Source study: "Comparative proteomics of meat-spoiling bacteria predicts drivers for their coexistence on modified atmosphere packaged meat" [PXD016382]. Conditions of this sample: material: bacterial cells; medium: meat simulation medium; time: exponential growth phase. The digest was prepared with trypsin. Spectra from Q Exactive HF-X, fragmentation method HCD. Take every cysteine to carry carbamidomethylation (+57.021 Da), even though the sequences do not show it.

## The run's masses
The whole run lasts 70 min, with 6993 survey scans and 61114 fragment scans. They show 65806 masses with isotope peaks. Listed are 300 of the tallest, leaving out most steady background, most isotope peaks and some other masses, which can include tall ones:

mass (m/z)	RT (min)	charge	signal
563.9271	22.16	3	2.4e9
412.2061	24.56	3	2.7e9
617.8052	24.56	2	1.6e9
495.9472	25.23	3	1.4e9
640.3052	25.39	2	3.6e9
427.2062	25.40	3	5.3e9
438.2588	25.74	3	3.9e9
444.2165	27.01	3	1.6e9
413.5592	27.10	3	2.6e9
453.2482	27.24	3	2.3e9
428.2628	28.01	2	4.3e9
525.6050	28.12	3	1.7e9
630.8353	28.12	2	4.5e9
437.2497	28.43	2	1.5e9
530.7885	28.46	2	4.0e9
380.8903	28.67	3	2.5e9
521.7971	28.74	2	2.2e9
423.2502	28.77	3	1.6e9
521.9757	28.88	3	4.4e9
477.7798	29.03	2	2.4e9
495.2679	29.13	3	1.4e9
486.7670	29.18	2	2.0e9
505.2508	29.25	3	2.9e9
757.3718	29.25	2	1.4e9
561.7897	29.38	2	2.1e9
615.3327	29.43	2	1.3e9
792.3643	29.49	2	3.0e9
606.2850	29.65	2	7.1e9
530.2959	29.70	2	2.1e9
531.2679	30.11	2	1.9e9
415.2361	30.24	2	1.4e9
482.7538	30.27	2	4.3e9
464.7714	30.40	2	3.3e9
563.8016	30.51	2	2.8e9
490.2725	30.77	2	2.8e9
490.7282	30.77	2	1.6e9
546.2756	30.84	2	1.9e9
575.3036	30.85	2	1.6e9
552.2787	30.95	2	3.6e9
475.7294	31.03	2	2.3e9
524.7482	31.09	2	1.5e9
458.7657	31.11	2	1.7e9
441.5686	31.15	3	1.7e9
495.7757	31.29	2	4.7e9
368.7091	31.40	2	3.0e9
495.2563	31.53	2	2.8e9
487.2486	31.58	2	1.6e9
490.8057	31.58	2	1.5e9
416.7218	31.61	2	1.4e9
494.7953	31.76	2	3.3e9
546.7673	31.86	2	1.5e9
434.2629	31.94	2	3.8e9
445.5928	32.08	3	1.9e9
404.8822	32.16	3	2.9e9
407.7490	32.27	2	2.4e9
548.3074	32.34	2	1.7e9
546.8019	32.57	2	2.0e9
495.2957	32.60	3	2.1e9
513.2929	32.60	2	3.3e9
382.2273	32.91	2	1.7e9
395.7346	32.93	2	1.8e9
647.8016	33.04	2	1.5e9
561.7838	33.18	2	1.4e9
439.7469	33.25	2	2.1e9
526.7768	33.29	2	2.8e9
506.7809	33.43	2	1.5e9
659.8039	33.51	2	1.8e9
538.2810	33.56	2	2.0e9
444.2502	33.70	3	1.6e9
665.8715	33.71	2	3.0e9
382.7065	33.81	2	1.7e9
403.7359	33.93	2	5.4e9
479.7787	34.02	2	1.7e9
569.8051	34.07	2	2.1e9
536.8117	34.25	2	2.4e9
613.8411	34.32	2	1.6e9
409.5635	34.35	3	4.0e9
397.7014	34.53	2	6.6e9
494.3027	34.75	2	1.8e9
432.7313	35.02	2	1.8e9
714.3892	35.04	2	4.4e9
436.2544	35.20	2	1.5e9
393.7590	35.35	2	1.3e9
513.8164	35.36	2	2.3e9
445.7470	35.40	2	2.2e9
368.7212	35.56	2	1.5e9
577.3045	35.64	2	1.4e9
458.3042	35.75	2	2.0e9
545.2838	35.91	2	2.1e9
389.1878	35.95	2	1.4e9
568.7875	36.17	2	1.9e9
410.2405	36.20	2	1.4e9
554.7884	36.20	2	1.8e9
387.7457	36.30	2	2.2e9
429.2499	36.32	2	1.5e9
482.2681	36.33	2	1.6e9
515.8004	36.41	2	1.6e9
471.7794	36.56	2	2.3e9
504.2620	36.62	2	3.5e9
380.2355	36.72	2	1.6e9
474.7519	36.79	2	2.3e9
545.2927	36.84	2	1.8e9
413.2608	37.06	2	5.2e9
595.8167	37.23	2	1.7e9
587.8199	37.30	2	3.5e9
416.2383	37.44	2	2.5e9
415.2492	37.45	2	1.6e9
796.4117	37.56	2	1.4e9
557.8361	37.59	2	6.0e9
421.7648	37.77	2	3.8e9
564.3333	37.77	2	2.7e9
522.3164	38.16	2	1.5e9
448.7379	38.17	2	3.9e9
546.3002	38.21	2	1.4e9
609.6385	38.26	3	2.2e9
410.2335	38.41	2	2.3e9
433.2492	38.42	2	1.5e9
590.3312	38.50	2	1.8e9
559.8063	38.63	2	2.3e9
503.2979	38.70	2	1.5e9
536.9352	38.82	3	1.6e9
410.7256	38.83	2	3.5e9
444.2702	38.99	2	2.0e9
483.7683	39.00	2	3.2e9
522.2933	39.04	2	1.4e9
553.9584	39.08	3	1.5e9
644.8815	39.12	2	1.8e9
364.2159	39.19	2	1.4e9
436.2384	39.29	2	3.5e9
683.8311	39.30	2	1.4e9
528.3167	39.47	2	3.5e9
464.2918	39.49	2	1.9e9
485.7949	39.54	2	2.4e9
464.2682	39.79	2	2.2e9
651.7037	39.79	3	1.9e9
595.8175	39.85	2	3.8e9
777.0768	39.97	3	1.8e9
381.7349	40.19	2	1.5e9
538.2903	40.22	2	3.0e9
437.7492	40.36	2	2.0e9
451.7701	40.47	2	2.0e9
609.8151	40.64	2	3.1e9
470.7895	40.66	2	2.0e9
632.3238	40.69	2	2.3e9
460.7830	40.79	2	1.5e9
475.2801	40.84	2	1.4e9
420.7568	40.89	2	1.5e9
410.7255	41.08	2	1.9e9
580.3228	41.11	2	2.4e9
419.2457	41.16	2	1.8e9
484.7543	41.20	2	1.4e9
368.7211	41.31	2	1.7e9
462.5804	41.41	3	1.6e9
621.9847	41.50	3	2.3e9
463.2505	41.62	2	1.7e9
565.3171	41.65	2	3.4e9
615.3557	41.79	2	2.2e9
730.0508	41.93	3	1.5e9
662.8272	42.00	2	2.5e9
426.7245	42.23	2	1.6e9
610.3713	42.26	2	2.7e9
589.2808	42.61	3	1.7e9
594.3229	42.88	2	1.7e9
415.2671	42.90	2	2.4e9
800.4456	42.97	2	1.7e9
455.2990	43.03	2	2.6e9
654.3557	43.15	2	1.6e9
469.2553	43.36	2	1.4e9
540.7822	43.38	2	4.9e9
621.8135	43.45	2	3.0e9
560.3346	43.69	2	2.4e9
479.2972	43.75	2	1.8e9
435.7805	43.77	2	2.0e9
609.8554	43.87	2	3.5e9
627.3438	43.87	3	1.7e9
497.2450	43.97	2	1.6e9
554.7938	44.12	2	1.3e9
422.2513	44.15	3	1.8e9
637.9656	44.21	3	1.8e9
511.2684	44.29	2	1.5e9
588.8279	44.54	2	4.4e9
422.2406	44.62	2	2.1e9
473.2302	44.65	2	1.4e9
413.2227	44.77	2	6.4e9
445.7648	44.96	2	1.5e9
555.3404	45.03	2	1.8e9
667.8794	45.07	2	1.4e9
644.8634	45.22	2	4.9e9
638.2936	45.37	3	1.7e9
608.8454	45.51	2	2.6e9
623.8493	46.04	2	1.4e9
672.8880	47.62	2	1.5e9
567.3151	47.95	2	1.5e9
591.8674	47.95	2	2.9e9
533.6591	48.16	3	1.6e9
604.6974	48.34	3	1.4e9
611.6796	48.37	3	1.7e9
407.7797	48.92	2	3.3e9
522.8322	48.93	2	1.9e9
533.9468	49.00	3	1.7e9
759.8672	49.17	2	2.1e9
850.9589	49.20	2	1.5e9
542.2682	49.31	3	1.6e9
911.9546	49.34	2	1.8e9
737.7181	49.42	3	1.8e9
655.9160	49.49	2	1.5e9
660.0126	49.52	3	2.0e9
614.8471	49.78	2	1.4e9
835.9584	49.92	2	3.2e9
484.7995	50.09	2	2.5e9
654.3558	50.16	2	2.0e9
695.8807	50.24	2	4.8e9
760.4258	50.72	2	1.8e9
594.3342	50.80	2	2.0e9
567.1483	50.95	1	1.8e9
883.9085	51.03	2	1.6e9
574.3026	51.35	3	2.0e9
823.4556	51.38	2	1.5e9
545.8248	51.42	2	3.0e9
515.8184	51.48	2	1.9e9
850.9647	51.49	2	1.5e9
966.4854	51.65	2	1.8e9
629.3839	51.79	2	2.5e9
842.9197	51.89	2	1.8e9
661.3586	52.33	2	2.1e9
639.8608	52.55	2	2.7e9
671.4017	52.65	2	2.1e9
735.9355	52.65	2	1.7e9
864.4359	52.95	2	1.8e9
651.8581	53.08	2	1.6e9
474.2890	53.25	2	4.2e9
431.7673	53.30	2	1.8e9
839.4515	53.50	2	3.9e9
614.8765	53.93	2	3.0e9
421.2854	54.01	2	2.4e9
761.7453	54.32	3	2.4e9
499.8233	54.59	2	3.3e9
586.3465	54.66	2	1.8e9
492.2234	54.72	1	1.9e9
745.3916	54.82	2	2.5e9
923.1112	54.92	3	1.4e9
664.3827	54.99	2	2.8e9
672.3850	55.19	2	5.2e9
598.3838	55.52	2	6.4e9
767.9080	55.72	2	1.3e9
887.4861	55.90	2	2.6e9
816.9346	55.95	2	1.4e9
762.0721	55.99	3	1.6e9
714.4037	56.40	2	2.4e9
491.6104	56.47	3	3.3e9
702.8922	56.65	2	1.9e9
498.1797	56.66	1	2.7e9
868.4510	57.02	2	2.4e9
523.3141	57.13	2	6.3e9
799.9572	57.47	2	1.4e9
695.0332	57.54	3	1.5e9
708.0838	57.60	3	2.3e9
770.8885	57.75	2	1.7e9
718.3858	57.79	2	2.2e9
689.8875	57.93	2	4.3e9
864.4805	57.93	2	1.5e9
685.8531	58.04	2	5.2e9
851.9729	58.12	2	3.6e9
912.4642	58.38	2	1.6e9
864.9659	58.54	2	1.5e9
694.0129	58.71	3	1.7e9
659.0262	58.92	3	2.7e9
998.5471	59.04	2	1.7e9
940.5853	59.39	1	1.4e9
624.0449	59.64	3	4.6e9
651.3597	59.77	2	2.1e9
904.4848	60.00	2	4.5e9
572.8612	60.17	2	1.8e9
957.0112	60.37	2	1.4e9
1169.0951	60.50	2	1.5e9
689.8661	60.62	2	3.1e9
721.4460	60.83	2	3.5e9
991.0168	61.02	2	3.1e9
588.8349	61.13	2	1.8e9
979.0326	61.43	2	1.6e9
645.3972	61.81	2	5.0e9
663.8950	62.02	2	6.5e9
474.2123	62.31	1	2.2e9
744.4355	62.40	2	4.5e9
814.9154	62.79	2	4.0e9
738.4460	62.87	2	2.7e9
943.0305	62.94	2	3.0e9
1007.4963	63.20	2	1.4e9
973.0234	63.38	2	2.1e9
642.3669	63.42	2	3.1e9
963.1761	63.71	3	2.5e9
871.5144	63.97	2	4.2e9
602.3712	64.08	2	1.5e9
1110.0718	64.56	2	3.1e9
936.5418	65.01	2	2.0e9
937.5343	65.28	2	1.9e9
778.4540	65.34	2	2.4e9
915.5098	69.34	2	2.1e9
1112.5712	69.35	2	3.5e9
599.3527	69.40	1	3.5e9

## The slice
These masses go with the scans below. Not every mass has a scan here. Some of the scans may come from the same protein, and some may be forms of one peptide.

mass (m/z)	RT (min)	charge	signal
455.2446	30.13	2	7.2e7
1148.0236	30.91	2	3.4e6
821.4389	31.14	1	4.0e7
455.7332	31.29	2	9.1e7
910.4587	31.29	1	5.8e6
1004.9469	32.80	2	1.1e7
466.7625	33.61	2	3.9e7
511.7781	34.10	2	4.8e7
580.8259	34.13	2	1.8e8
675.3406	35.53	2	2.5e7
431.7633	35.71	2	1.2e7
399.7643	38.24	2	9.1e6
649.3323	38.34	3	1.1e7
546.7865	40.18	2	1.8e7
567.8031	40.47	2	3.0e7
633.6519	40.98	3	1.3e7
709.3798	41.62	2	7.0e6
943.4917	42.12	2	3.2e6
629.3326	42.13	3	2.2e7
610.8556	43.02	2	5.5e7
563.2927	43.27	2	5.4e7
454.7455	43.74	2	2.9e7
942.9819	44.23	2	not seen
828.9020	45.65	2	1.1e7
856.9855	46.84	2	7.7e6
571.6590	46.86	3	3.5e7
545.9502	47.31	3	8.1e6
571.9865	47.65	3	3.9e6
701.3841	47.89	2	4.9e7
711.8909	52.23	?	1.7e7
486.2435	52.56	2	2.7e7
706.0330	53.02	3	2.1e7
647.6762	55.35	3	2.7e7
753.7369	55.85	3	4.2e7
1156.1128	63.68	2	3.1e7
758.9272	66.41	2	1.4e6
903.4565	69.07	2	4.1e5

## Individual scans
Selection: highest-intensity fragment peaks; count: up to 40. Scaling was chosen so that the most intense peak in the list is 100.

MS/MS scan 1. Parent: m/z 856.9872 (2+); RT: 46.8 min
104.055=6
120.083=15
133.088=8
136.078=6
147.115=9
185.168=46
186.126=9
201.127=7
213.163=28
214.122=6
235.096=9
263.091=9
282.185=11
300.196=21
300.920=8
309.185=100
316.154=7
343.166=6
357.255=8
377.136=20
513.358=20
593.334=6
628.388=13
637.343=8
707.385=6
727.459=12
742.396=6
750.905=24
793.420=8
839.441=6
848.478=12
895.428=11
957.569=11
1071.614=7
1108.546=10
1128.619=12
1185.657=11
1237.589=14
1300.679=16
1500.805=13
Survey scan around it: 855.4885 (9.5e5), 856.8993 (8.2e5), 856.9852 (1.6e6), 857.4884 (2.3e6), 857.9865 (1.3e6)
Peptide: VISLDNNVMVDRPLK (99%)
From: Penicillin-binding protein (CKN69_12300, A0A7Z8CXM4)
Ion assignments: 185.17 a2 | 213.16 b2 | 750.91 y13^2 | 300.20 b3 | 513.36 y4 | 1300.68 y11 | 1500.81 y13 | 628.39 y5 | 848.48 p-NH3^2 | 727.46 y6 | 282.19 b3-H2O | 1185.66 y10 | 957.57 y8 | 147.12 y1 | 186.13 int NV-CO | 357.26 y3 | 201.13 int IS | 1071.61 y9 | 316.15 int SLD | 742.40 y13-NH3^2 | 343.17 int LDN | 104.06 imm(M) | 593.33 y10^2 | 214.12 int NV | 707.39 y12^2

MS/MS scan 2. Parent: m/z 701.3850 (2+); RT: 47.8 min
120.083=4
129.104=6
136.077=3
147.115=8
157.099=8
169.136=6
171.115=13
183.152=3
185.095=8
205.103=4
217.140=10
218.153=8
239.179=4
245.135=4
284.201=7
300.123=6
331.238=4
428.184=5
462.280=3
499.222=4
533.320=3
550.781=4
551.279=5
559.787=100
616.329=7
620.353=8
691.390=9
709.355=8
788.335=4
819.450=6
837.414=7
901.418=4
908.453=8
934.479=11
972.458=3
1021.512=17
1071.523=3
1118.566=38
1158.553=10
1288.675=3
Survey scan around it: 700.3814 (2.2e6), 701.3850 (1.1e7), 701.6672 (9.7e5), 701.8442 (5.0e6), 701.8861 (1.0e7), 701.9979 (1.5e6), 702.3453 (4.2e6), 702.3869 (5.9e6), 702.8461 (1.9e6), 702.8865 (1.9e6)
Peptide: IGLPSDQASAMLAK (99%)
From: Penicillin-binding protein (CKN69_12300, A0A7Z8CXM4)
Ion assignments: 559.79 y11^2 | 1118.57 y11 | 1021.51 y10 | 171.12 b2 | 934.48 y9 | 691.39 y7 | 157.10 int PS-CO | 218.15 y2 | 620.35 y6 | 185.10 int PS | 147.12 y1 | 616.33 y12^2 | 284.20 b3 | 300.12 int PSD | 129.10 y1-H2O | 819.45 y8 | 551.28 y11-NH3^2 | 428.18 int PSDQ | 550.78 y11-H2O^2 | 331.24 y3 | 499.22 int PSDQA | 1071.52 b11 | 462.28 y4 | 533.32 y5 | 1288.68 y13
Probably mixed in: IMSYAQGFAQMR (2+, m/z 701.84): 245.14 b2 | 709.36 y6 | 837.41 y7 | 908.45 y8 | 1158.55 y10

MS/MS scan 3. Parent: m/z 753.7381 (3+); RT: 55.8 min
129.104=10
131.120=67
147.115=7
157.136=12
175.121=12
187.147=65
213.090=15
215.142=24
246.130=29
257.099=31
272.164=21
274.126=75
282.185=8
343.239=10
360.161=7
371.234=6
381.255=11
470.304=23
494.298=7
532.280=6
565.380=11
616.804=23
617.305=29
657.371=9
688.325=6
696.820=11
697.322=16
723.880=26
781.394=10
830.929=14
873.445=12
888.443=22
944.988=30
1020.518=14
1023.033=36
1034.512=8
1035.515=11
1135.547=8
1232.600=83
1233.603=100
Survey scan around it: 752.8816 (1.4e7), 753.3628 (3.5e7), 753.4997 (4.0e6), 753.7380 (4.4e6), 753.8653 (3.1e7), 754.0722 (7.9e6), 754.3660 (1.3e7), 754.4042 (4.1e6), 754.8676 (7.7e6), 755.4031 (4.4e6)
Peptide: TIGVLDVDAPITNRFDEIDR (90%)
From: Histidine kinase (CKN69_11935, A0A2R8A186)
Ion assignments: 187.15 a2 | 1023.03 y18^2 | 944.99 y16^2 | 723.88 y12^2 | 215.14 b2 | 888.44 y15^2 | 272.16 b3 | 830.93 y14^2 | 175.12 y1 | 781.39 y13^2 | 343.24 a4 | 282.19 int API | 371.23 b4 | 532.28 y4
Probably mixed in: ICPDFSEYSFLK (2+, m/z 753.36): 147.12 y1 | 274.13 b2 | 657.37 y5 | 873.45 y7 | 1020.52 y8 | 1135.55 y9 | 1232.60 y10

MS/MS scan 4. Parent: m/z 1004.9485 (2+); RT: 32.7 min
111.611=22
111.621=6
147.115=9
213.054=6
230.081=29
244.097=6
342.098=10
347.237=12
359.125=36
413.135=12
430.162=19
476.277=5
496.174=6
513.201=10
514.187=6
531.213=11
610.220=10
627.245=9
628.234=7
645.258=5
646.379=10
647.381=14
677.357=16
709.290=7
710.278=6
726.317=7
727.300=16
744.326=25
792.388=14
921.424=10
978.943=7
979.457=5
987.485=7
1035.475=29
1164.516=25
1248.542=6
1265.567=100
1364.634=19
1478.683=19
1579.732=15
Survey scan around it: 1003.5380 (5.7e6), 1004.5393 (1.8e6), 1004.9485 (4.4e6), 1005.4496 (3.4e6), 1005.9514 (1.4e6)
Peptide: DNEATNVTENEDSNESLK (99%)
From: Phosphatase (CKN69_12050, A0A5F0MZV2)
Ion assignments: 1265.57 y11 | 359.13 b3 | 230.08 b2 | 1035.48 y9 | 744.33 b7 | 1164.52 y10 | 1364.63 y12 | 430.16 b4 | 1478.68 y13 | 677.36 y6 | 727.30 b7-NH3 | 1579.73 y14 | 792.39 y7 | 347.24 y3 | 413.14 b4-NH3 | 531.21 b5 | 921.42 y8 | 513.20 b5-H2O | 342.10 b3-NH3 | 627.25 b6-H2O | 147.12 y1 | 726.32 b7-H2O | 628.23 b6-NH3 | 514.19 b5-NH3 | 213.05 b2-NH3 | 244.10 int NE | 1248.54 y11-NH3 | 645.26 b6 | 476.28 y4

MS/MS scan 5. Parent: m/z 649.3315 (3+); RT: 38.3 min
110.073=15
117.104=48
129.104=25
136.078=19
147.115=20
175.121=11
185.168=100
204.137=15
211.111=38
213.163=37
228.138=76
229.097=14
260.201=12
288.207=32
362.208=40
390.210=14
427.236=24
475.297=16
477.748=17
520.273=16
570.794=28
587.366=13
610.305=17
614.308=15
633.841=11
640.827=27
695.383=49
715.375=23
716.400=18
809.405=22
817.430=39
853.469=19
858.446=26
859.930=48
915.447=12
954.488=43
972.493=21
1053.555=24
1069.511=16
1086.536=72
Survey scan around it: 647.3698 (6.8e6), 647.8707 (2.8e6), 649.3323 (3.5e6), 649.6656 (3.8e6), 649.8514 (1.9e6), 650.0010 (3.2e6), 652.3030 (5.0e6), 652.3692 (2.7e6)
Peptide: VQTGMYNVVHGGNLNGTGK (98%)
From: Penicillin-binding protein (CKN69_12300, A0A7Z8CXM4)
Ion assignments: 228.14 b2 | 859.93 y17^2 | 954.49 y10 | 362.21 y4 | 817.43 y9 | 211.11 b2-NH3 | 129.10 y1-H2O | 1053.56 y11 | 715.38 y14^2 | 809.41 y16^2 | 147.12 y1 | 136.08 imm(Y) | 477.75 y10^2 | 110.07 imm(H) | 204.14 y2 | 229.10 int GGN | 915.45 y18-NH3^2 | 633.84 y13^2

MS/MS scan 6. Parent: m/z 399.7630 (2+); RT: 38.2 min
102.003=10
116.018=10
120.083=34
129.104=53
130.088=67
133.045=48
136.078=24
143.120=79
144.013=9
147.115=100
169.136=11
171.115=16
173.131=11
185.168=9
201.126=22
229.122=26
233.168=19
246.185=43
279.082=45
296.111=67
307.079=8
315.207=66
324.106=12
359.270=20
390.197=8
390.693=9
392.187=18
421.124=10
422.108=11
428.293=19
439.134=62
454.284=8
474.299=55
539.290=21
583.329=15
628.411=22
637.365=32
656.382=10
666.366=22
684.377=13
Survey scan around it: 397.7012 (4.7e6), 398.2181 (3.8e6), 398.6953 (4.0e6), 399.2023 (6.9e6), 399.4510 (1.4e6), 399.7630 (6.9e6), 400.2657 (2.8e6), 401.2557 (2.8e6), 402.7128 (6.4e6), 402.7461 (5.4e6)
Peptide: GITVIPAK (98%)
From: YitT family protein (MX635_04225, A0AAW8RAQ3)
Ion assignments: 147.12 y1 | 143.12 a2 | 130.09 y1-NH3 | 315.21 y3 | 129.10 y1-H2O | 628.41 y6 | 201.13 y2-NH3 | 428.29 y4 | 171.12 b2

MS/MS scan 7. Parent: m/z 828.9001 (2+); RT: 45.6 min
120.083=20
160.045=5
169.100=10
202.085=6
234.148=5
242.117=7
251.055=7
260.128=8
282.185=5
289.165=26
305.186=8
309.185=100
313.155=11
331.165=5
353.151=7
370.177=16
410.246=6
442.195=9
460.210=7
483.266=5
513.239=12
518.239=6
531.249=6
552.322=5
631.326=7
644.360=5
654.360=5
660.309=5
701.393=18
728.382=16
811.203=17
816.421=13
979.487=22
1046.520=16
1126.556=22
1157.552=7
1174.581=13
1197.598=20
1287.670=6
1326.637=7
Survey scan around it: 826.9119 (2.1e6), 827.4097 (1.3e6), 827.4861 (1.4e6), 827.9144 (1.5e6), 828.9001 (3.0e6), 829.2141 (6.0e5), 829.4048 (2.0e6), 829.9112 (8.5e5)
Peptide: TGTAEAFYDGPLEASK (99%)
From: Penicillin-binding protein (CKN69_12300, A0A7Z8CXM4)
Ion assignments: 979.49 y9 | 1126.56 y10 | 120.08 imm(F) | 1197.60 y11 | 701.39 y7 | 816.42 y8 | 513.24 b6-H2O | 313.16 b4-H2O | 442.20 b5-H2O | 305.19 y3 | 260.13 b3 | 1326.64 y12 | 460.21 b5 | 242.12 b3-H2O | 531.25 b6 | 234.15 y2 | 660.31 b7-H2O | 331.17 b4

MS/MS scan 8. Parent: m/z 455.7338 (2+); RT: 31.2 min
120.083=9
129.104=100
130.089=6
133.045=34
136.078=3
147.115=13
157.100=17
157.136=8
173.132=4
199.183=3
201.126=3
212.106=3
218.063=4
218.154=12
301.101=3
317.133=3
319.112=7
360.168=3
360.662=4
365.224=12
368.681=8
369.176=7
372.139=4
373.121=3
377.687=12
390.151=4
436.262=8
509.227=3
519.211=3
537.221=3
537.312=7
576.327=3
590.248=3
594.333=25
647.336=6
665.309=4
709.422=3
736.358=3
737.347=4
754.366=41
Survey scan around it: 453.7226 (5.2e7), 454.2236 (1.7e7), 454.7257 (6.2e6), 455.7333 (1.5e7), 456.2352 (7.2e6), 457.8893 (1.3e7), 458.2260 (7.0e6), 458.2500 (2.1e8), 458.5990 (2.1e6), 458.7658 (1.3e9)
Peptide: GVCGTAFAK (99%)
From: Histidine kinase (CKN69_11935, A0A2R8A186)
Ion assignments: 129.10 a2 | 754.37 y7 | 133.05 imm(C(cam)) | 594.33 y6 | 157.10 b2 | 147.12 y1 | 365.22 y3 | 218.15 y2 | 377.69 y7^2 | 120.08 imm(F) | 436.26 y4 | 368.68 y7-H2O^2 | 537.31 y5 | 319.11 int CGT | 369.18 y7-NH3^2 | 130.09 y1-NH3 | 390.15 int CGTA | 218.06 int CG | 737.35 y7-NH3 | 317.13 b3 | 201.13 y2-NH3 | 301.10 int CGT-H2O | 736.36 y7-H2O | 576.33 y6-H2O

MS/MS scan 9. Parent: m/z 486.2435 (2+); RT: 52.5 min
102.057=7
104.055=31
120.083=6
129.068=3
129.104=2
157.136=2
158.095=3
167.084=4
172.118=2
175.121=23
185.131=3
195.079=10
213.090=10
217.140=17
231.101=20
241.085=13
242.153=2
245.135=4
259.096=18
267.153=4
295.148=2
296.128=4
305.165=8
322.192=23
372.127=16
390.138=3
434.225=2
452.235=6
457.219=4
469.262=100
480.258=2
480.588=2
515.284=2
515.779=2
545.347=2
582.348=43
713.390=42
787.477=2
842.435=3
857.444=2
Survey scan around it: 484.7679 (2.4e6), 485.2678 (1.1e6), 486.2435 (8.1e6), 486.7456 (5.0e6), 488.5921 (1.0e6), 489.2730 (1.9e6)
Peptide: EEMIFFR (99%)
From: Phosphatase (CKN69_12050, A0A5F0MZV2)
Ion assignments: 469.26 y3 | 582.35 y4 | 713.39 y5 | 104.06 imm(M) | 322.19 y2 | 175.12 y1 | 231.10 a2 | 259.10 b2 | 217.14 int MI-CO | 372.13 b3-H2O | 241.09 b2-H2O | 305.17 y2-NH3 | 102.06 a1 | 120.08 imm(F) | 452.24 y3-NH3 | 267.15 int FF-CO | 245.14 int MI | 842.44 y6 | 158.10 y1-NH3 | 390.14 b3 | 295.15 int FF

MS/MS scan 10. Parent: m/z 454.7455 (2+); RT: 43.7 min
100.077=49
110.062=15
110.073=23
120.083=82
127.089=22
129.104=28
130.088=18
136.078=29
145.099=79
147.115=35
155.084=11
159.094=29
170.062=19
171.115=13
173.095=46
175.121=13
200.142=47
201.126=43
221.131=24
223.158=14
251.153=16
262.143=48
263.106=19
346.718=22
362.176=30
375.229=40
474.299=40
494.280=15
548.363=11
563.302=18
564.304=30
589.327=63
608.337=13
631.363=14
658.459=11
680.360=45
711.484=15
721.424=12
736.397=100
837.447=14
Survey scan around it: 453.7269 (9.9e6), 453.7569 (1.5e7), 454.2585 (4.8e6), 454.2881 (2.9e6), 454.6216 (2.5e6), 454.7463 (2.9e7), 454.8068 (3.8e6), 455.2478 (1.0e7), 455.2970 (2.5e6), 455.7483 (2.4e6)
Peptide: ATFDVLDK (99%)
From: Phosphatase (CKN69_12050, A0A5F0MZV2)
Ion assignments: 736.40 y6 | 120.08 imm(F) | 145.10 a2 | 589.33 y5 | 262.14 y2 | 173.10 b2 | 474.30 y4 | 375.23 y3 | 147.12 y1 | 362.18 int FDV | 129.10 y1-H2O | 263.11 int FD | 130.09 y1-NH3 | 837.45 y7 | 155.08 b2-H2O

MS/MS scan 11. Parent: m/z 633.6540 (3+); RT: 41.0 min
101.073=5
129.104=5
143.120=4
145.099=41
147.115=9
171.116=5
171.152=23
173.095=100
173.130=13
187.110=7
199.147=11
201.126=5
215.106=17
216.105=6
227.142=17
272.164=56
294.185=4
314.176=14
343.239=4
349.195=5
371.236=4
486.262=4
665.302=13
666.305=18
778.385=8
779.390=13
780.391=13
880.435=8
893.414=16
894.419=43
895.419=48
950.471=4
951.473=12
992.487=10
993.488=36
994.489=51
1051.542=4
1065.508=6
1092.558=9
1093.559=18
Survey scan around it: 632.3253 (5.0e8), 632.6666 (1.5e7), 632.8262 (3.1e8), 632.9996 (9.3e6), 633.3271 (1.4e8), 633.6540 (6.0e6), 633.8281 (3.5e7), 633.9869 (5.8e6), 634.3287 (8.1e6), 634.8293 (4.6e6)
Peptide: TNNSGDIIDTATKYEGAK picked at isotope +1 (35%)
From: Penicillin-binding protein (CKN69_12300, A0A7Z8CXM4), if the peptide is right
Ion assignments: 780.39 y7-NH3+i | 779.39 y7-NH3 | 951.47 y9-NH3 | 147.12 y1 | 1065.51 y10-H2O | 201.13 y2-NH3

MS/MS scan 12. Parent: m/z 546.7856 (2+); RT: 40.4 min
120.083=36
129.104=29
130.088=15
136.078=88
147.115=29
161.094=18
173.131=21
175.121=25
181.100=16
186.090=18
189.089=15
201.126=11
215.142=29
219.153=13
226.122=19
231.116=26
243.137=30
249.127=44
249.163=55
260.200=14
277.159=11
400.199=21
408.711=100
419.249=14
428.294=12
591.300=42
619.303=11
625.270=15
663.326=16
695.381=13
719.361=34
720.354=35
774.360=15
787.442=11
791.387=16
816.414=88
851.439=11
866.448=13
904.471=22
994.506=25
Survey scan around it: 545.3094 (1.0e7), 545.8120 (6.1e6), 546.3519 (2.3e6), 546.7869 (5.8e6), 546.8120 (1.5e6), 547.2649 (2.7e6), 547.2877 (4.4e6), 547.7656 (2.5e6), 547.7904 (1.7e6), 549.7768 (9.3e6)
Peptide: IYPQGDMLR (99%)
From: Penicillin-binding protein (CKN69_12300, A0A7Z8CXM4)
Ion assignments: 408.71 y7^2 | 136.08 imm(Y) | 816.41 y7 | 249.16 a2 | 591.30 y5 | 719.36 y6 | 175.12 y1 | 400.20 y7-NH3^2 | 226.12 int PQ | 186.09 int QG | 419.25 y3 | 277.16 b2

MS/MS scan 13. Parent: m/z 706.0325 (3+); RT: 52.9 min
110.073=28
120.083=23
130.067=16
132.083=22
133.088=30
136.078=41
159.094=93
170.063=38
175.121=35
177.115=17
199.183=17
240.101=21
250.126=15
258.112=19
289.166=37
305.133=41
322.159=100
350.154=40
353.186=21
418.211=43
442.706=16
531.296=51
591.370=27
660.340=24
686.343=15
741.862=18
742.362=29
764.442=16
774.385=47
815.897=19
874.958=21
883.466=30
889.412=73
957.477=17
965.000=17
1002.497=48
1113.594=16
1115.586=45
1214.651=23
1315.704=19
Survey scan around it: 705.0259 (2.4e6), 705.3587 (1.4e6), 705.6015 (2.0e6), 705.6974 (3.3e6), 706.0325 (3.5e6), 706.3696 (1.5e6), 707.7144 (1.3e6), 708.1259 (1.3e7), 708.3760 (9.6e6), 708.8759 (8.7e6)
Peptide: WYLAEHTVLLDNEIENR picked at isotope +1 (99%)
From: RNA-binding protein (CKN69_02510, A0A5F0MY46)
Ion assignments: 322.16 a2 | 159.09 imm(W) | 889.41 y7 | 531.30 y4 | 1002.50 y8 | 774.39 y6 | 1115.59 y9 | 418.21 y3 | 136.08 imm(Y) | 350.15 b2 | 289.17 y2 | 175.12 y1 | 883.47 y15^2 | 110.07 imm(H) | 660.34 y5 | 1214.65 y10 | 874.96 y15-NH3^2 | 1315.70 y11 | 965.00 y16^2 | 1113.59 b9

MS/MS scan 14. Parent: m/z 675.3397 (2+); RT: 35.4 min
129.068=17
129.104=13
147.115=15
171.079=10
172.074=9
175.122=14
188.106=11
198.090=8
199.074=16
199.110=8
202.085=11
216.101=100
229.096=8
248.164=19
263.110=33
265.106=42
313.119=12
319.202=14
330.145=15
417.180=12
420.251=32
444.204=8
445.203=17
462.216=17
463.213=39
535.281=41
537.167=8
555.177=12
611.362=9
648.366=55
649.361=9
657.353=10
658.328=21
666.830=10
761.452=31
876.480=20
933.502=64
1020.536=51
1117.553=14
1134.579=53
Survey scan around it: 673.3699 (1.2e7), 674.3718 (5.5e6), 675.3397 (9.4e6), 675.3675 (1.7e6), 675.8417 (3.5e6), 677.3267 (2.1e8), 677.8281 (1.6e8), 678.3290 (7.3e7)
Peptide: TNNSGDIIDTATK (99%)
From: Penicillin-binding protein (CKN69_12300, A0A7Z8CXM4)
Ion assignments: 216.10 b2 | 933.50 y9 | 648.37 y6 | 1134.58 y11 | 1020.54 y10 | 535.28 y5 | 420.25 y4 | 761.45 y7 | 876.48 y8 | 248.16 y2 | 199.07 b2-NH3 | 147.12 y1 | 330.15 b3 | 319.20 y3 | 1117.55 y11-NH3 | 129.10 y1-H2O | 313.12 b3-NH3 | 417.18 b4 | 188.11 a2 | 202.09 int NS | 666.83 p-NH3^2 | 198.09 b2-H2O | 229.10 int NN

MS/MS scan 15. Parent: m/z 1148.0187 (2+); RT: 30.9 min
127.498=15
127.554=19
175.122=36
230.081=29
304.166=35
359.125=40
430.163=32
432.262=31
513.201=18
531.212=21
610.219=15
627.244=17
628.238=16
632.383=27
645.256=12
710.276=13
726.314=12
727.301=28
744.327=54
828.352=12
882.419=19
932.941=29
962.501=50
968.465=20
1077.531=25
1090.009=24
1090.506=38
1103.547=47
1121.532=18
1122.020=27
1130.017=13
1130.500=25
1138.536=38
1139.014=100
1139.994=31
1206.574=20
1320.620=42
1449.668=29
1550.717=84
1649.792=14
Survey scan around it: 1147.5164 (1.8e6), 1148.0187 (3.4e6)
Peptide: DNEATNVTENEDSNESLKER picked at isotope +1 (99%)
From: Phosphatase (CKN69_12050, A0A5F0MZV2)
Ion assignments: 1139.01 p-NH3^2 | 1550.72 y13 | 744.33 b7 | 962.50 y8 | 1320.62 y11 | 359.13 b3 | 1090.51 y19^2+i | 175.12 y1 | 304.17 y2 | 430.16 b4 | 432.26 y3 | 230.08 b2 | 1449.67 y12 | 932.94 y16^2 | 727.30 b7-NH3 | 632.38 y5 | 1077.53 y9 | 1090.01 y19^2 | 531.21 b5 | 1206.57 y10 | 968.47 y17^2 | 882.42 y15^2 | 513.20 b5-H2O | 627.24 b6-H2O | 1649.79 y14 | 726.31 b7-H2O | 645.26 b6 | 828.35 b8-NH3

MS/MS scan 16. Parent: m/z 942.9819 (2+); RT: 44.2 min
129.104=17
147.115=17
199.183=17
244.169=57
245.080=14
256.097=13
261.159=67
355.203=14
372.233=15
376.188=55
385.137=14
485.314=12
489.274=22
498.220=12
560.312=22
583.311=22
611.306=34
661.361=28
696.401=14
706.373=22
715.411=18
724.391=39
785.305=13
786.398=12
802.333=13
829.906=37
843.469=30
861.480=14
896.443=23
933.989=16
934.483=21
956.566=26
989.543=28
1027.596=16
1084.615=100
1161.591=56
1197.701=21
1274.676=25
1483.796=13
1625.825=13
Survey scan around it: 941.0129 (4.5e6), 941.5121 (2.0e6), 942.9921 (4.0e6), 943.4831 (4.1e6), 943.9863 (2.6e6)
Peptide: GTDENGNIGAIQTEIQPK (90%)
From: Penicillin-binding protein (CKN69_12300, A0A7Z8CXM4)
Ion assignments: 1084.62 y10 | 244.17 y2 | 843.47 y7 | 1197.70 y11 | 715.41 y6 | 147.12 y1 | 129.10 y1-H2O | 1027.60 y9 | 372.23 y3 | 385.14 b4-H2O | 355.20 y3-NH3 | 256.10 b3-H2O | 485.31 y4

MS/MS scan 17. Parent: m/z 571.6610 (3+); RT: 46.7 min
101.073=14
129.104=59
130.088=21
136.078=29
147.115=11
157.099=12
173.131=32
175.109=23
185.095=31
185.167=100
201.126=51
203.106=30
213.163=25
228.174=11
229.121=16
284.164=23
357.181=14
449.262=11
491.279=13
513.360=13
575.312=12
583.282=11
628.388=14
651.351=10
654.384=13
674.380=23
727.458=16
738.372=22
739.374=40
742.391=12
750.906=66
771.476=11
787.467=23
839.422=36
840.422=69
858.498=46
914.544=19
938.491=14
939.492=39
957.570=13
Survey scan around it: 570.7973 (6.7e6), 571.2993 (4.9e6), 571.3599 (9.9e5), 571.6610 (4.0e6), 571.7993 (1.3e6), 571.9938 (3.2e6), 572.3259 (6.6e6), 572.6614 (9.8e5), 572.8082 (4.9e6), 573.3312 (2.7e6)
The same neutral mass as scan 1, at another charge and at about the same time. Recurring here: that scan's b2, y1, y4, y5, y6, y8 and y13^2.
Peptide: VISLDNNVMVDRPLK (99%)
From: Penicillin-binding protein (CKN69_12300, A0A7Z8CXM4)
Ion assignments: 185.17 a2 | 750.91 y13^2 | 129.10 y1-H2O | 858.50 y7 | 739.37 b7-NH3 | 213.16 b2 | 130.09 y1-NH3 | 727.46 y6 | 628.39 y5 | 513.36 y4 | 957.57 y8 | 742.39 y13-NH3^2 | 147.12 y1
Probably mixed in: DLQIVVEEAK (2+, m/z 572.32): 229.12 b2 | 357.18 b3 | 575.31 y5 | 674.38 y6 | 787.47 y7

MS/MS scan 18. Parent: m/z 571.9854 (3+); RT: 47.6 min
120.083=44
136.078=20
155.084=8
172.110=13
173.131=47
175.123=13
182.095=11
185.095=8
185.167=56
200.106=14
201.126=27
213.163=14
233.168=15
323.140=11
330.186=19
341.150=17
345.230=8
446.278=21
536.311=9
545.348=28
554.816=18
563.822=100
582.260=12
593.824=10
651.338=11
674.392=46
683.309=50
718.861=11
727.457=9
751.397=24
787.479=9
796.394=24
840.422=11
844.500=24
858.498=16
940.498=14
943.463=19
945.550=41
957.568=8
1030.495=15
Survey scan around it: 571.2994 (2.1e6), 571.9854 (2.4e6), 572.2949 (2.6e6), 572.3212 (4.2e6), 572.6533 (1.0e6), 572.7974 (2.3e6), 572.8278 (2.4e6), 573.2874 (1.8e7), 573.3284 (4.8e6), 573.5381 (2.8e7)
Against scan 17, the neutral mass is about 0.97 Da heavier. Recurring here: scan 17's b2, y6, y7 and y8. Moved by the same mass, divided by the ion's charge: that scan's y13^2 to 751.40.
Peptide: VISLDN(deam)NVMVDRPLK (90%); VISLDNN(deam)VMVDRPLK (10%)
From: Penicillin-binding protein (CKN69_12300, A0A7Z8CXM4)
Ion assignments under the best match: 185.17 a2 | 751.40 y13^2 | 858.50 y7 | 213.16 b2 | 651.34 y11^2 | 593.82 y10^2 | 536.31 y9^2 | 727.46 y6 | 957.57 y8

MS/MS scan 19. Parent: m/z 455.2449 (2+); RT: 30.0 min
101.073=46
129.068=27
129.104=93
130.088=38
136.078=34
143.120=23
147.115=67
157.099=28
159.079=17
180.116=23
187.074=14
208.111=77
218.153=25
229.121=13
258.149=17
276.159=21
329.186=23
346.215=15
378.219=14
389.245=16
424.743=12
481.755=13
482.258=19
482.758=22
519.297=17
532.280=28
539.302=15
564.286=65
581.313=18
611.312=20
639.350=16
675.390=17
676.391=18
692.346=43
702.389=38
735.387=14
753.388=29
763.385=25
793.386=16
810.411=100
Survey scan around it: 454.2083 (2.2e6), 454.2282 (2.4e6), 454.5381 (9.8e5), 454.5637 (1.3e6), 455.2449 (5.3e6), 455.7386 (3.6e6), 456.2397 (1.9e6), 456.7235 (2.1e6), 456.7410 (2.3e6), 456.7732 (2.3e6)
Peptide: VGNSYLEK (99%)
From: Penicillin-binding protein (CKN69_12300, A0A7Z8CXM4)
Ion assignments: 810.41 y7 | 129.10 a2 | 147.12 y1 | 130.09 y1-NH3 | 136.08 imm(Y) | 753.39 y6 | 157.10 b2 | 276.16 y2 | 258.15 y2-H2O | 793.39 y7-NH3 | 389.25 y3 | 639.35 y5

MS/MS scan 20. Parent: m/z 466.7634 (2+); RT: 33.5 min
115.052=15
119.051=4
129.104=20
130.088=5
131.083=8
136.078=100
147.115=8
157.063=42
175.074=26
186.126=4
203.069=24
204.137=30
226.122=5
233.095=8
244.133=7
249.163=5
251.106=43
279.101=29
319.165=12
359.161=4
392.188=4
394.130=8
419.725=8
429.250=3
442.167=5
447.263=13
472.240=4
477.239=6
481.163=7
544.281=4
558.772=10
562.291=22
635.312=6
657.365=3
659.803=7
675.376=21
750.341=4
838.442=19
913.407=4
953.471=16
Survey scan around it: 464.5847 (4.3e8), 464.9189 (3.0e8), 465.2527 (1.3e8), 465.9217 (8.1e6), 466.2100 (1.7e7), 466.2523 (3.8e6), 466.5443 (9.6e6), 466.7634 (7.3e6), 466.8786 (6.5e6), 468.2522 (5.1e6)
Peptide: NDTIQLTK (60%)
From: Phosphatase (CKN69_12050, A0A5F0MZV2), if the peptide is right
Ion assignments: 147.12 y1 | 130.09 y1-NH3

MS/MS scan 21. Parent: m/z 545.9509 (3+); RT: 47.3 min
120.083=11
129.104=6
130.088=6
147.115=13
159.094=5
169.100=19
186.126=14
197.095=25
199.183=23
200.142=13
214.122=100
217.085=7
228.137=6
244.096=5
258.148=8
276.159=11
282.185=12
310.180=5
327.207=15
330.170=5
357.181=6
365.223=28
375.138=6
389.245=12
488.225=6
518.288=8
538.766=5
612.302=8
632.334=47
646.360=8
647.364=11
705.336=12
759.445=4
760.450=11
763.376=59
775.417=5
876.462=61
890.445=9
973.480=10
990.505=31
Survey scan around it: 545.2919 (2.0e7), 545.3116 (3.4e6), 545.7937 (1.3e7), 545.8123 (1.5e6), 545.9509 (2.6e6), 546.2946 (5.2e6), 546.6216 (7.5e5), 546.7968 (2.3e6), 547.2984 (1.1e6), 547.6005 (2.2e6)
Peptide: LIGEFWDTDQQKR (90%)
From: YitT family protein (MX635_04225, A0AAW8RAQ3)
Ion assignments: 199.18 a2 | 705.34 y11^2 | 120.08 imm(F) | 890.45 y7 | 612.30 y9^2 | 775.42 y6 | 159.09 imm(W) | 538.77 y8^2
Probably mixed in: VNLMNELEK (2+, m/z 545.29): 147.12 y1 | 214.12 b2 | 276.16 y2 | 327.21 b3 | 389.25 y3 | 518.29 y4 | 632.33 y5 | 763.38 y6 | 876.46 y7 | 990.51 y8

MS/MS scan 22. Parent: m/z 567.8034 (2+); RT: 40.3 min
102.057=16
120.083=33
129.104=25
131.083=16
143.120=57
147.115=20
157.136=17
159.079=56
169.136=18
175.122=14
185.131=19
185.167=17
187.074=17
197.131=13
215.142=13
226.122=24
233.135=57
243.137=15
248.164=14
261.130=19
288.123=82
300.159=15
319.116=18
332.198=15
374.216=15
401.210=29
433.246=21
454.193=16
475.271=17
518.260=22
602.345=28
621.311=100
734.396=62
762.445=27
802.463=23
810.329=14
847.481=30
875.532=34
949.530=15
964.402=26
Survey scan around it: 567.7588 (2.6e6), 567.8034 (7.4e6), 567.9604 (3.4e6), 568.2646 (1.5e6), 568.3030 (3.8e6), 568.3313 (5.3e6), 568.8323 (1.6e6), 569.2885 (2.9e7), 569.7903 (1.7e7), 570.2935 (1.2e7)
Peptide: TGELLGMTGQK (99%)
From: Penicillin-binding protein (CKN69_12300, A0A7Z8CXM4)
Ion assignments: 621.31 y6 | 288.12 b3 | 734.40 y7 | 159.08 b2 | 847.48 y8 | 401.21 b4 | 129.10 y1-H2O | 433.25 y4 | 147.12 y1 | 102.06 imm(E) | 131.08 a2 | 332.20 y3 | 300.16 int GEL

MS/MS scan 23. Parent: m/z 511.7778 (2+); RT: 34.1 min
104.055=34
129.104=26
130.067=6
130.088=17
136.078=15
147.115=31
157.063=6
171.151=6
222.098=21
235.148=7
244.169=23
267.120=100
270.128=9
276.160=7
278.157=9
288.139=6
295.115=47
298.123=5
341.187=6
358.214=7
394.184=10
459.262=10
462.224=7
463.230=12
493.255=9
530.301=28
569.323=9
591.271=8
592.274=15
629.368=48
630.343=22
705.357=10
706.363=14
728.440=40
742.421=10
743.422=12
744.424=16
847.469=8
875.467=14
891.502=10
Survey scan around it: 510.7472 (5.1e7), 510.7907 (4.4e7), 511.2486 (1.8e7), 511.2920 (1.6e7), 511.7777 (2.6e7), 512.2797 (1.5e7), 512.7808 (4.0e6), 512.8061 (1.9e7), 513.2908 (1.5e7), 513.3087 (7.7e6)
Peptide: MYVVATNPK (99%)
From: Penicillin-binding protein (CKN69_12300, A0A7Z8CXM4)
Ion assignments: 267.12 a2 | 629.37 y6 | 295.12 b2 | 728.44 y7 | 104.06 imm(M) | 147.12 y1 | 530.30 y5 | 129.10 y1-H2O | 244.17 y2 | 130.09 y1-NH3 | 136.08 imm(Y) | 891.50 y8 | 459.26 y4 | 394.18 b3 | 493.26 b4 | 358.21 y3 | 341.19 y3-NH3

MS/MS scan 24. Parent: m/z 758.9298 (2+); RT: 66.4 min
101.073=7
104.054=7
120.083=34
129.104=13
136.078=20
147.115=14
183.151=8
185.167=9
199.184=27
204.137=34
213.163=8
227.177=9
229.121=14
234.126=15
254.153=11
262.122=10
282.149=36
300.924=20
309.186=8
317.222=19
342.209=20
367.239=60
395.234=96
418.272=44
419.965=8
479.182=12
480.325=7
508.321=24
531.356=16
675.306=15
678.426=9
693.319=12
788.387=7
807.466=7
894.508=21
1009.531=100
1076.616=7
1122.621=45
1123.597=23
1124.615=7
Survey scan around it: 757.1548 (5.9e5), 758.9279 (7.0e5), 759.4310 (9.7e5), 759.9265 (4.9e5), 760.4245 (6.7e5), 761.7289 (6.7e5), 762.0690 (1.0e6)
Peptide: (pyro)-QAVLIDSEFITLGK (99%)
From: RNA-binding protein (CKN69_02510, A0A5F0MY46)
Ion assignments: 1009.53 y9 | 395.23 b4 | 367.24 a4 | 1122.62 y10 | 418.27 y4 | 282.15 b3 | 120.08 imm(F) | 204.14 y2 | 199.18 int LI-CO | 508.32 b5 | 894.51 y8 | 342.21 int LID | 317.22 y3 | 531.36 y5 | 147.12 y1 | 229.12 int ID | 129.10 y1-H2O | 479.18 int DSEF | 254.15 a3 | 185.17 int VL-CO | 227.18 int LI | 678.43 y6 | 213.16 int VL | 807.47 y7 | 101.07 imm(Q) | 480.33 a5

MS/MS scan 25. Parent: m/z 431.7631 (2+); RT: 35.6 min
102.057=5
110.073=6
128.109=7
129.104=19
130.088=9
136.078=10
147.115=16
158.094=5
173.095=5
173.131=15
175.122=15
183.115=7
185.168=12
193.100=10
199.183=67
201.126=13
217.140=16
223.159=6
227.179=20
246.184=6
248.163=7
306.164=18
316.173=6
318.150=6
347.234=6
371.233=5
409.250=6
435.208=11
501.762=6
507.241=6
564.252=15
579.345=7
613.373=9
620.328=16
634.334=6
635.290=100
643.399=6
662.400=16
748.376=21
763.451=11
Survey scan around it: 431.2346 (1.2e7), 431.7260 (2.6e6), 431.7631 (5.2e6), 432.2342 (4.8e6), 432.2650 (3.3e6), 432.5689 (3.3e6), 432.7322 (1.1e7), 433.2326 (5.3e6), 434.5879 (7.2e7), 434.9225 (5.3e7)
Peptide: VTAMIVTK (99%)
From: YitT family protein (MX635_04225, A0AAW8RAQ3)
Ion assignments: 129.10 y1-H2O | 662.40 y6 | 147.12 y1 | 173.13 a2 | 201.13 b2 | 763.45 y7 | 130.09 y1-NH3 | 183.12 b2-H2O | 248.16 y2 | 347.23 y3

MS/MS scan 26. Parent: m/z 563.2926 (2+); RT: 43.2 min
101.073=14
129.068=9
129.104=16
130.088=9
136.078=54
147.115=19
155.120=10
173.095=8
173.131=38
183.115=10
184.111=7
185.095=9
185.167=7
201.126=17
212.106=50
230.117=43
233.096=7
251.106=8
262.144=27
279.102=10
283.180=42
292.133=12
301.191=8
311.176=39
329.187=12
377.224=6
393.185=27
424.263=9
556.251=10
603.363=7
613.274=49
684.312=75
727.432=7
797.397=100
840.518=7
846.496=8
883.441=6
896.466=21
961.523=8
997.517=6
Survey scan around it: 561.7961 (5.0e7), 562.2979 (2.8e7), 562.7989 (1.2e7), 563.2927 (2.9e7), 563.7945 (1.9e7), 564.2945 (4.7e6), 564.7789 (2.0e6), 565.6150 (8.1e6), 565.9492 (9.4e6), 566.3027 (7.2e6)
Peptide: GATVLAGYMDK (99%)
From: Penicillin-binding protein (CKN69_12300, A0A7Z8CXM4)
Ion assignments: 797.40 y7 | 684.31 y6 | 136.08 imm(Y) | 212.11 b3-H2O | 613.27 y5 | 230.12 b3 | 311.18 b4-H2O | 173.13 int TV-CO | 393.19 y3 | 262.14 y2 | 896.47 y8 | 147.12 y1 | 201.13 int TV | 129.10 y1-H2O | 101.07 a2 | 292.13 int AGY | 329.19 b4 | 556.25 y4 | 183.12 int TV-H2O | 424.26 b5-H2O | 129.07 b2 | 130.09 y1-NH3 | 173.10 int AT | 301.19 a4 | 997.52 y9

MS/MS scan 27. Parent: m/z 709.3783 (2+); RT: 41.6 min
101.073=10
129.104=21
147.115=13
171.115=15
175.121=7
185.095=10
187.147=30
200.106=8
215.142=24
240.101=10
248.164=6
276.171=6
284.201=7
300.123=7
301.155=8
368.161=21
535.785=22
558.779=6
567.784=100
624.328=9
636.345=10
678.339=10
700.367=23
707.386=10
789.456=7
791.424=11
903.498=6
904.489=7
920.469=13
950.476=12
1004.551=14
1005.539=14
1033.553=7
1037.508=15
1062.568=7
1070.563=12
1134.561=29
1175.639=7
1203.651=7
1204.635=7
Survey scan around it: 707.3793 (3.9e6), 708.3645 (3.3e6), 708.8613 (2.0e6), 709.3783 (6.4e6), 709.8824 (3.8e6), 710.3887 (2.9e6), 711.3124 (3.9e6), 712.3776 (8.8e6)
Compared with scan 2, the neutral mass is about 15.99 Da heavier. Shared peaks include scan 2's b2, b3 and y1. Moved by the same mass: that scan's y6 to 636.35, y7 to 707.39, y9 to 950.48, y10 to 1037.51, y11 to 1134.56.
Peptide: IGLPSDQASAM(ox)LAK (90%)
From: Penicillin-binding protein (CKN69_12300, A0A7Z8CXM4)
Ion assignments: 567.78 y11^2 | 1134.56 y11 | 535.79 y11-CH4SO^2 | 129.10 y1-H2O | 171.12 b2 | 1037.51 y10 | 147.12 y1 | 1070.56 y11-CH4SO | 950.48 y9 | 707.39 y7 | 636.35 y6 | 101.07 imm(Q) | 185.10 int PS | 624.33 y12^2 | 200.11 int QA | 300.12 int PSD | 284.20 b3 | 558.78 y11-H2O^2
Probably mixed in: QQQLEIDSDITK (2+, m/z 709.37): 248.16 y2 | 678.34 y6 | 791.42 y7 | 920.47 y8 | 1033.55 y9

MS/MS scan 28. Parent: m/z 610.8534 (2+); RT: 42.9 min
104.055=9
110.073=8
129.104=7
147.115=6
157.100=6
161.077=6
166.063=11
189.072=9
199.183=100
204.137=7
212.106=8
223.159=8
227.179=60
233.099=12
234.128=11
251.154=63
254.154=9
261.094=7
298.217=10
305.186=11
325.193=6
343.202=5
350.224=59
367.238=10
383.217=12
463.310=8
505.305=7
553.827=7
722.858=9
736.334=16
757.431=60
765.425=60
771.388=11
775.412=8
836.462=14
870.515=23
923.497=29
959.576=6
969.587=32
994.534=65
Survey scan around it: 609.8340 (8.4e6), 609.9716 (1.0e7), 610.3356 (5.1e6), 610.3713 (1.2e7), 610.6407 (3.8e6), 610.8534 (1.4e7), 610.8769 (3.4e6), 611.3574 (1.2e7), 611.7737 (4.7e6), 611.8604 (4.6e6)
Peptide: LLASAPYSISAK (90%)
From: Penicillin-binding protein (CKN69_12300, A0A7Z8CXM4)
Ion assignments: 199.18 a2 | 994.53 y10 | 765.43 y7 | 227.18 b2 | 923.50 y9 | 836.46 y8 | 383.22 y7^2 | 305.19 y3 | 298.22 b3 | 367.24 b4-H2O | 505.31 y5 | 129.10 y1-H2O | 147.12 y1 | 343.20 int LASA

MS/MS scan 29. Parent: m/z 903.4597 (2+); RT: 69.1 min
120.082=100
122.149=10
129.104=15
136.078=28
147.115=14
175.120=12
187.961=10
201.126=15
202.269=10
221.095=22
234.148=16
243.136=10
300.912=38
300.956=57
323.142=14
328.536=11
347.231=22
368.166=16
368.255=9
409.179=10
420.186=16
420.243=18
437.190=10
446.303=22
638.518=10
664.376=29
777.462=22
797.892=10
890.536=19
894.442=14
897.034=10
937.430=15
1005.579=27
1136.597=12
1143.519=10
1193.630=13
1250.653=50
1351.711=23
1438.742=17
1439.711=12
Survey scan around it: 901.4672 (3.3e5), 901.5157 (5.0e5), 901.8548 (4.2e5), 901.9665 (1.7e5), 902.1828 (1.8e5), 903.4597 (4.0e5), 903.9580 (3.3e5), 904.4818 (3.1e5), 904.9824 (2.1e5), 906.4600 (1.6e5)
Peptide: YGFSTGGMDIISMVLSK (99%)
From: YitT family protein (MX635_04225, A0AAW8RAQ3)
Ion assignments: 120.08 imm(F) | 1250.65 y12 | 664.38 y6 | 136.08 imm(Y) | 1005.58 y9 | 1351.71 y13 | 221.10 b2 | 446.30 y4 | 777.46 y7 | 347.23 y3 | 890.54 y8 | 1438.74 y14 | 234.15 y2 | 368.17 b3 | 129.10 y1-H2O | 201.13 int IS | 147.12 y1 | 894.44 p-H2O^2 | 1193.63 y11 | 1136.60 y10 | 437.19 b4-H2O

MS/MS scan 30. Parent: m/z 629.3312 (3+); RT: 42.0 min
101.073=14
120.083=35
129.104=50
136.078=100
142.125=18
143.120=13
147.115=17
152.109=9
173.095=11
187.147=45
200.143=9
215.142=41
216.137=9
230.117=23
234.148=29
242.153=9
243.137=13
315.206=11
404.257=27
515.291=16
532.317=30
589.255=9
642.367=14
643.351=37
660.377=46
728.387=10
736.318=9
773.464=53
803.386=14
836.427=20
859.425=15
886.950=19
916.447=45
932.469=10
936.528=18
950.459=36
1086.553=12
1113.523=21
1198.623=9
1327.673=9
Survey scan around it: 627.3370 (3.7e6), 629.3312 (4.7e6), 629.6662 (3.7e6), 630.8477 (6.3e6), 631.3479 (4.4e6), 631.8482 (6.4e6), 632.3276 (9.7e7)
Peptide: LTSEKEDFYLQQGLSK (99%)
From: Phosphatase (CKN69_12050, A0A5F0MZV2)
Ion assignments: 136.08 imm(Y) | 773.46 y7 | 129.10 y1-H2O | 660.38 y6 | 187.15 a2 | 215.14 b2 | 643.35 y6-NH3 | 950.46 b8 | 120.08 imm(F) | 532.32 y5 | 234.15 y2 | 404.26 y4 | 1113.52 b9 | 836.43 y14^2 | 886.95 y15^2 | 936.53 y8 | 147.12 y1 | 515.29 y5-NH3 | 642.37 y6-H2O | 101.07 imm(Q) | 803.39 b7 | 728.39 y12^2 | 216.14 y2-H2O | 1327.67 y11 | 242.15 int LQ | 1198.62 y10

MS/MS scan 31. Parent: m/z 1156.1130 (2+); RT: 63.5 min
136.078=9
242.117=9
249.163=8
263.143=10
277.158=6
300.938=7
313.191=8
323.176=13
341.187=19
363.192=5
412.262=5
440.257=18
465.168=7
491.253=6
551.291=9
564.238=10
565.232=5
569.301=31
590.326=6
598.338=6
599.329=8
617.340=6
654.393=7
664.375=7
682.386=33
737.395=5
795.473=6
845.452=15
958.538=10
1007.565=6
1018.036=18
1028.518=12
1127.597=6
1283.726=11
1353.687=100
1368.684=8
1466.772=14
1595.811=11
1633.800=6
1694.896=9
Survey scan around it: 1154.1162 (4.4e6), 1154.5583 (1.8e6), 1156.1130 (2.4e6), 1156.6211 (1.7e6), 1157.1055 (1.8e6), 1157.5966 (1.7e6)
Peptide: IYPGSVVEIPEVGSFFVQSEK (99%)
From: RNA-binding protein (CKN69_02510, A0A5F0MY46)
Ion assignments: 1353.69 y12 | 569.30 int PGSVVE | 341.19 int PGSV | 440.26 int PGSVV | 1018.04 y19^2 | 845.45 b8 | 1466.77 y13 | 1028.52 y9 | 1595.81 y14 | 958.54 b9 | 136.08 imm(Y) | 242.12 int PGS | 1694.90 y15 | 249.16 a2 | 599.33 b6-H2O | 590.33 y5 | 617.34 b6 | 277.16 b2 | 491.25 y4 | 1127.60 y10 | 363.19 y3 | 737.40 y6

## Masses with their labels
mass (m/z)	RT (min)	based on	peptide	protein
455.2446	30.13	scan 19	VGNSYLEK	Penicillin-binding protein (A0A7Z8CXM4)
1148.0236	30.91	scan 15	DNEATNVTENEDSNESLKER picked at isotope +1	Phosphatase (A0A5F0MZV2)
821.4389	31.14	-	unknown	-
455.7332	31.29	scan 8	GVCGTAFAK	Histidine kinase (A0A2R8A186)
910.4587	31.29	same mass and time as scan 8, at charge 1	GVCGTAFAK	Histidine kinase (A0A2R8A186)
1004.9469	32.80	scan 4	DNEATNVTENEDSNESLK	Phosphatase (A0A5F0MZV2)
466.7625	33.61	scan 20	NDTIQLTK (uncertain)	Phosphatase (A0A5F0MZV2), if the peptide is right
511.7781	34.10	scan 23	MYVVATNPK	Penicillin-binding protein (A0A7Z8CXM4)
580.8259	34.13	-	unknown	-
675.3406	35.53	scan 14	TNNSGDIIDTATK	Penicillin-binding protein (A0A7Z8CXM4)
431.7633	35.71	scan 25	VTAMIVTK	YitT family protein (A0AAW8RAQ3)
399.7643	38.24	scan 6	GITVIPAK	YitT family protein (A0AAW8RAQ3)
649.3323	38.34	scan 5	VQTGMYNVVHGGNLNGTGK	Penicillin-binding protein (A0A7Z8CXM4)
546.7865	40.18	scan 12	IYPQGDMLR	Penicillin-binding protein (A0A7Z8CXM4)
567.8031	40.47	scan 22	TGELLGMTGQK	Penicillin-binding protein (A0A7Z8CXM4)
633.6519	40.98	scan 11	TNNSGDIIDTATKYEGAK picked at isotope +1 (only a guess)	Penicillin-binding protein (A0A7Z8CXM4), if the peptide is right
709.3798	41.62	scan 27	IGLPSDQASAM(ox)LAK	Penicillin-binding protein (A0A7Z8CXM4)
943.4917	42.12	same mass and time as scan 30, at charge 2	LTSEKEDFYLQQGLSK	Phosphatase (A0A5F0MZV2)
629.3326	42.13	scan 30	LTSEKEDFYLQQGLSK	Phosphatase (A0A5F0MZV2)
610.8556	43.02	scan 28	LLASAPYSISAK	Penicillin-binding protein (A0A7Z8CXM4)
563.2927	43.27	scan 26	GATVLAGYMDK	Penicillin-binding protein (A0A7Z8CXM4)
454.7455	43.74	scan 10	ATFDVLDK	Phosphatase (A0A5F0MZV2)
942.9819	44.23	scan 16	GTDENGNIGAIQTEIQPK	Penicillin-binding protein (A0A7Z8CXM4)
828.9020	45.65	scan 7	TGTAEAFYDGPLEASK	Penicillin-binding protein (A0A7Z8CXM4)
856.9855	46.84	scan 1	VISLDNNVMVDRPLK	Penicillin-binding protein (A0A7Z8CXM4)
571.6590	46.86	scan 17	VISLDNNVMVDRPLK	Penicillin-binding protein (A0A7Z8CXM4)
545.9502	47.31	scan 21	LIGEFWDTDQQKR	YitT family protein (A0AAW8RAQ3)
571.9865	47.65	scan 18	VISLDN(deam)NVMVDRPLK (site uncertain)	Penicillin-binding protein (A0A7Z8CXM4)
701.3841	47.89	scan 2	IGLPSDQASAMLAK	Penicillin-binding protein (A0A7Z8CXM4)
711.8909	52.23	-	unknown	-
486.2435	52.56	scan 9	EEMIFFR	Phosphatase (A0A5F0MZV2)
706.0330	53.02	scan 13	WYLAEHTVLLDNEIENR picked at isotope +1	RNA-binding protein (A0A5F0MY46)
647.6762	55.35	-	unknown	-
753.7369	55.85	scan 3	TIGVLDVDAPITNRFDEIDR	Histidine kinase (A0A2R8A186)
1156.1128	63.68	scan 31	IYPGSVVEIPEVGSFFVQSEK	RNA-binding protein (A0A5F0MY46)
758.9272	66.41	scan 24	(pyro)-QAVLIDSEFITLGK	RNA-binding protein (A0A5F0MY46)
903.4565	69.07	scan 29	YGFSTGGMDIISMVLSK	YitT family protein (A0AAW8RAQ3)

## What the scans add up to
- Scans 1, 2, 5, 7, 12, 14, 16, 17, 18, 19, 22, 23, 26, 27 and 28: 12 peptides of Penicillin-binding protein (CKN69_12300, A0A7Z8CXM4). These scans cover residues 218-226, 237-250, 258-265, 282-294, 334-353, 381-406, 543-560 and 575-621 of its 676 residues. Scan 11 may belong here too.
- Scans 3 and 8: 2 peptides of Histidine kinase (CKN69_11935, A0A2R8A186). These scans cover residues 76-84 and 120-139 of its 155 residues.
- Scans 4, 9, 10, 15 and 30: 5 peptides of Phosphatase (CKN69_12050, A0A5F0MZV2). These scans cover residues 74-96, 179-186 and 227-246 of its 247 residues. Scan 20 may belong here too.
- Scans 6, 21, 25 and 29: 4 peptides of YitT family protein (MX635_04225, A0AAW8RAQ3). These scans cover residues 137-153, 207-214, 230-237 and 281-293 of its 298 residues.
- Scans 13, 24 and 31: 3 peptides of RNA-binding protein (CKN69_02510, A0A5F0MY46). These scans cover residues 3-16, 32-48 and 53-73 of its 80 residues.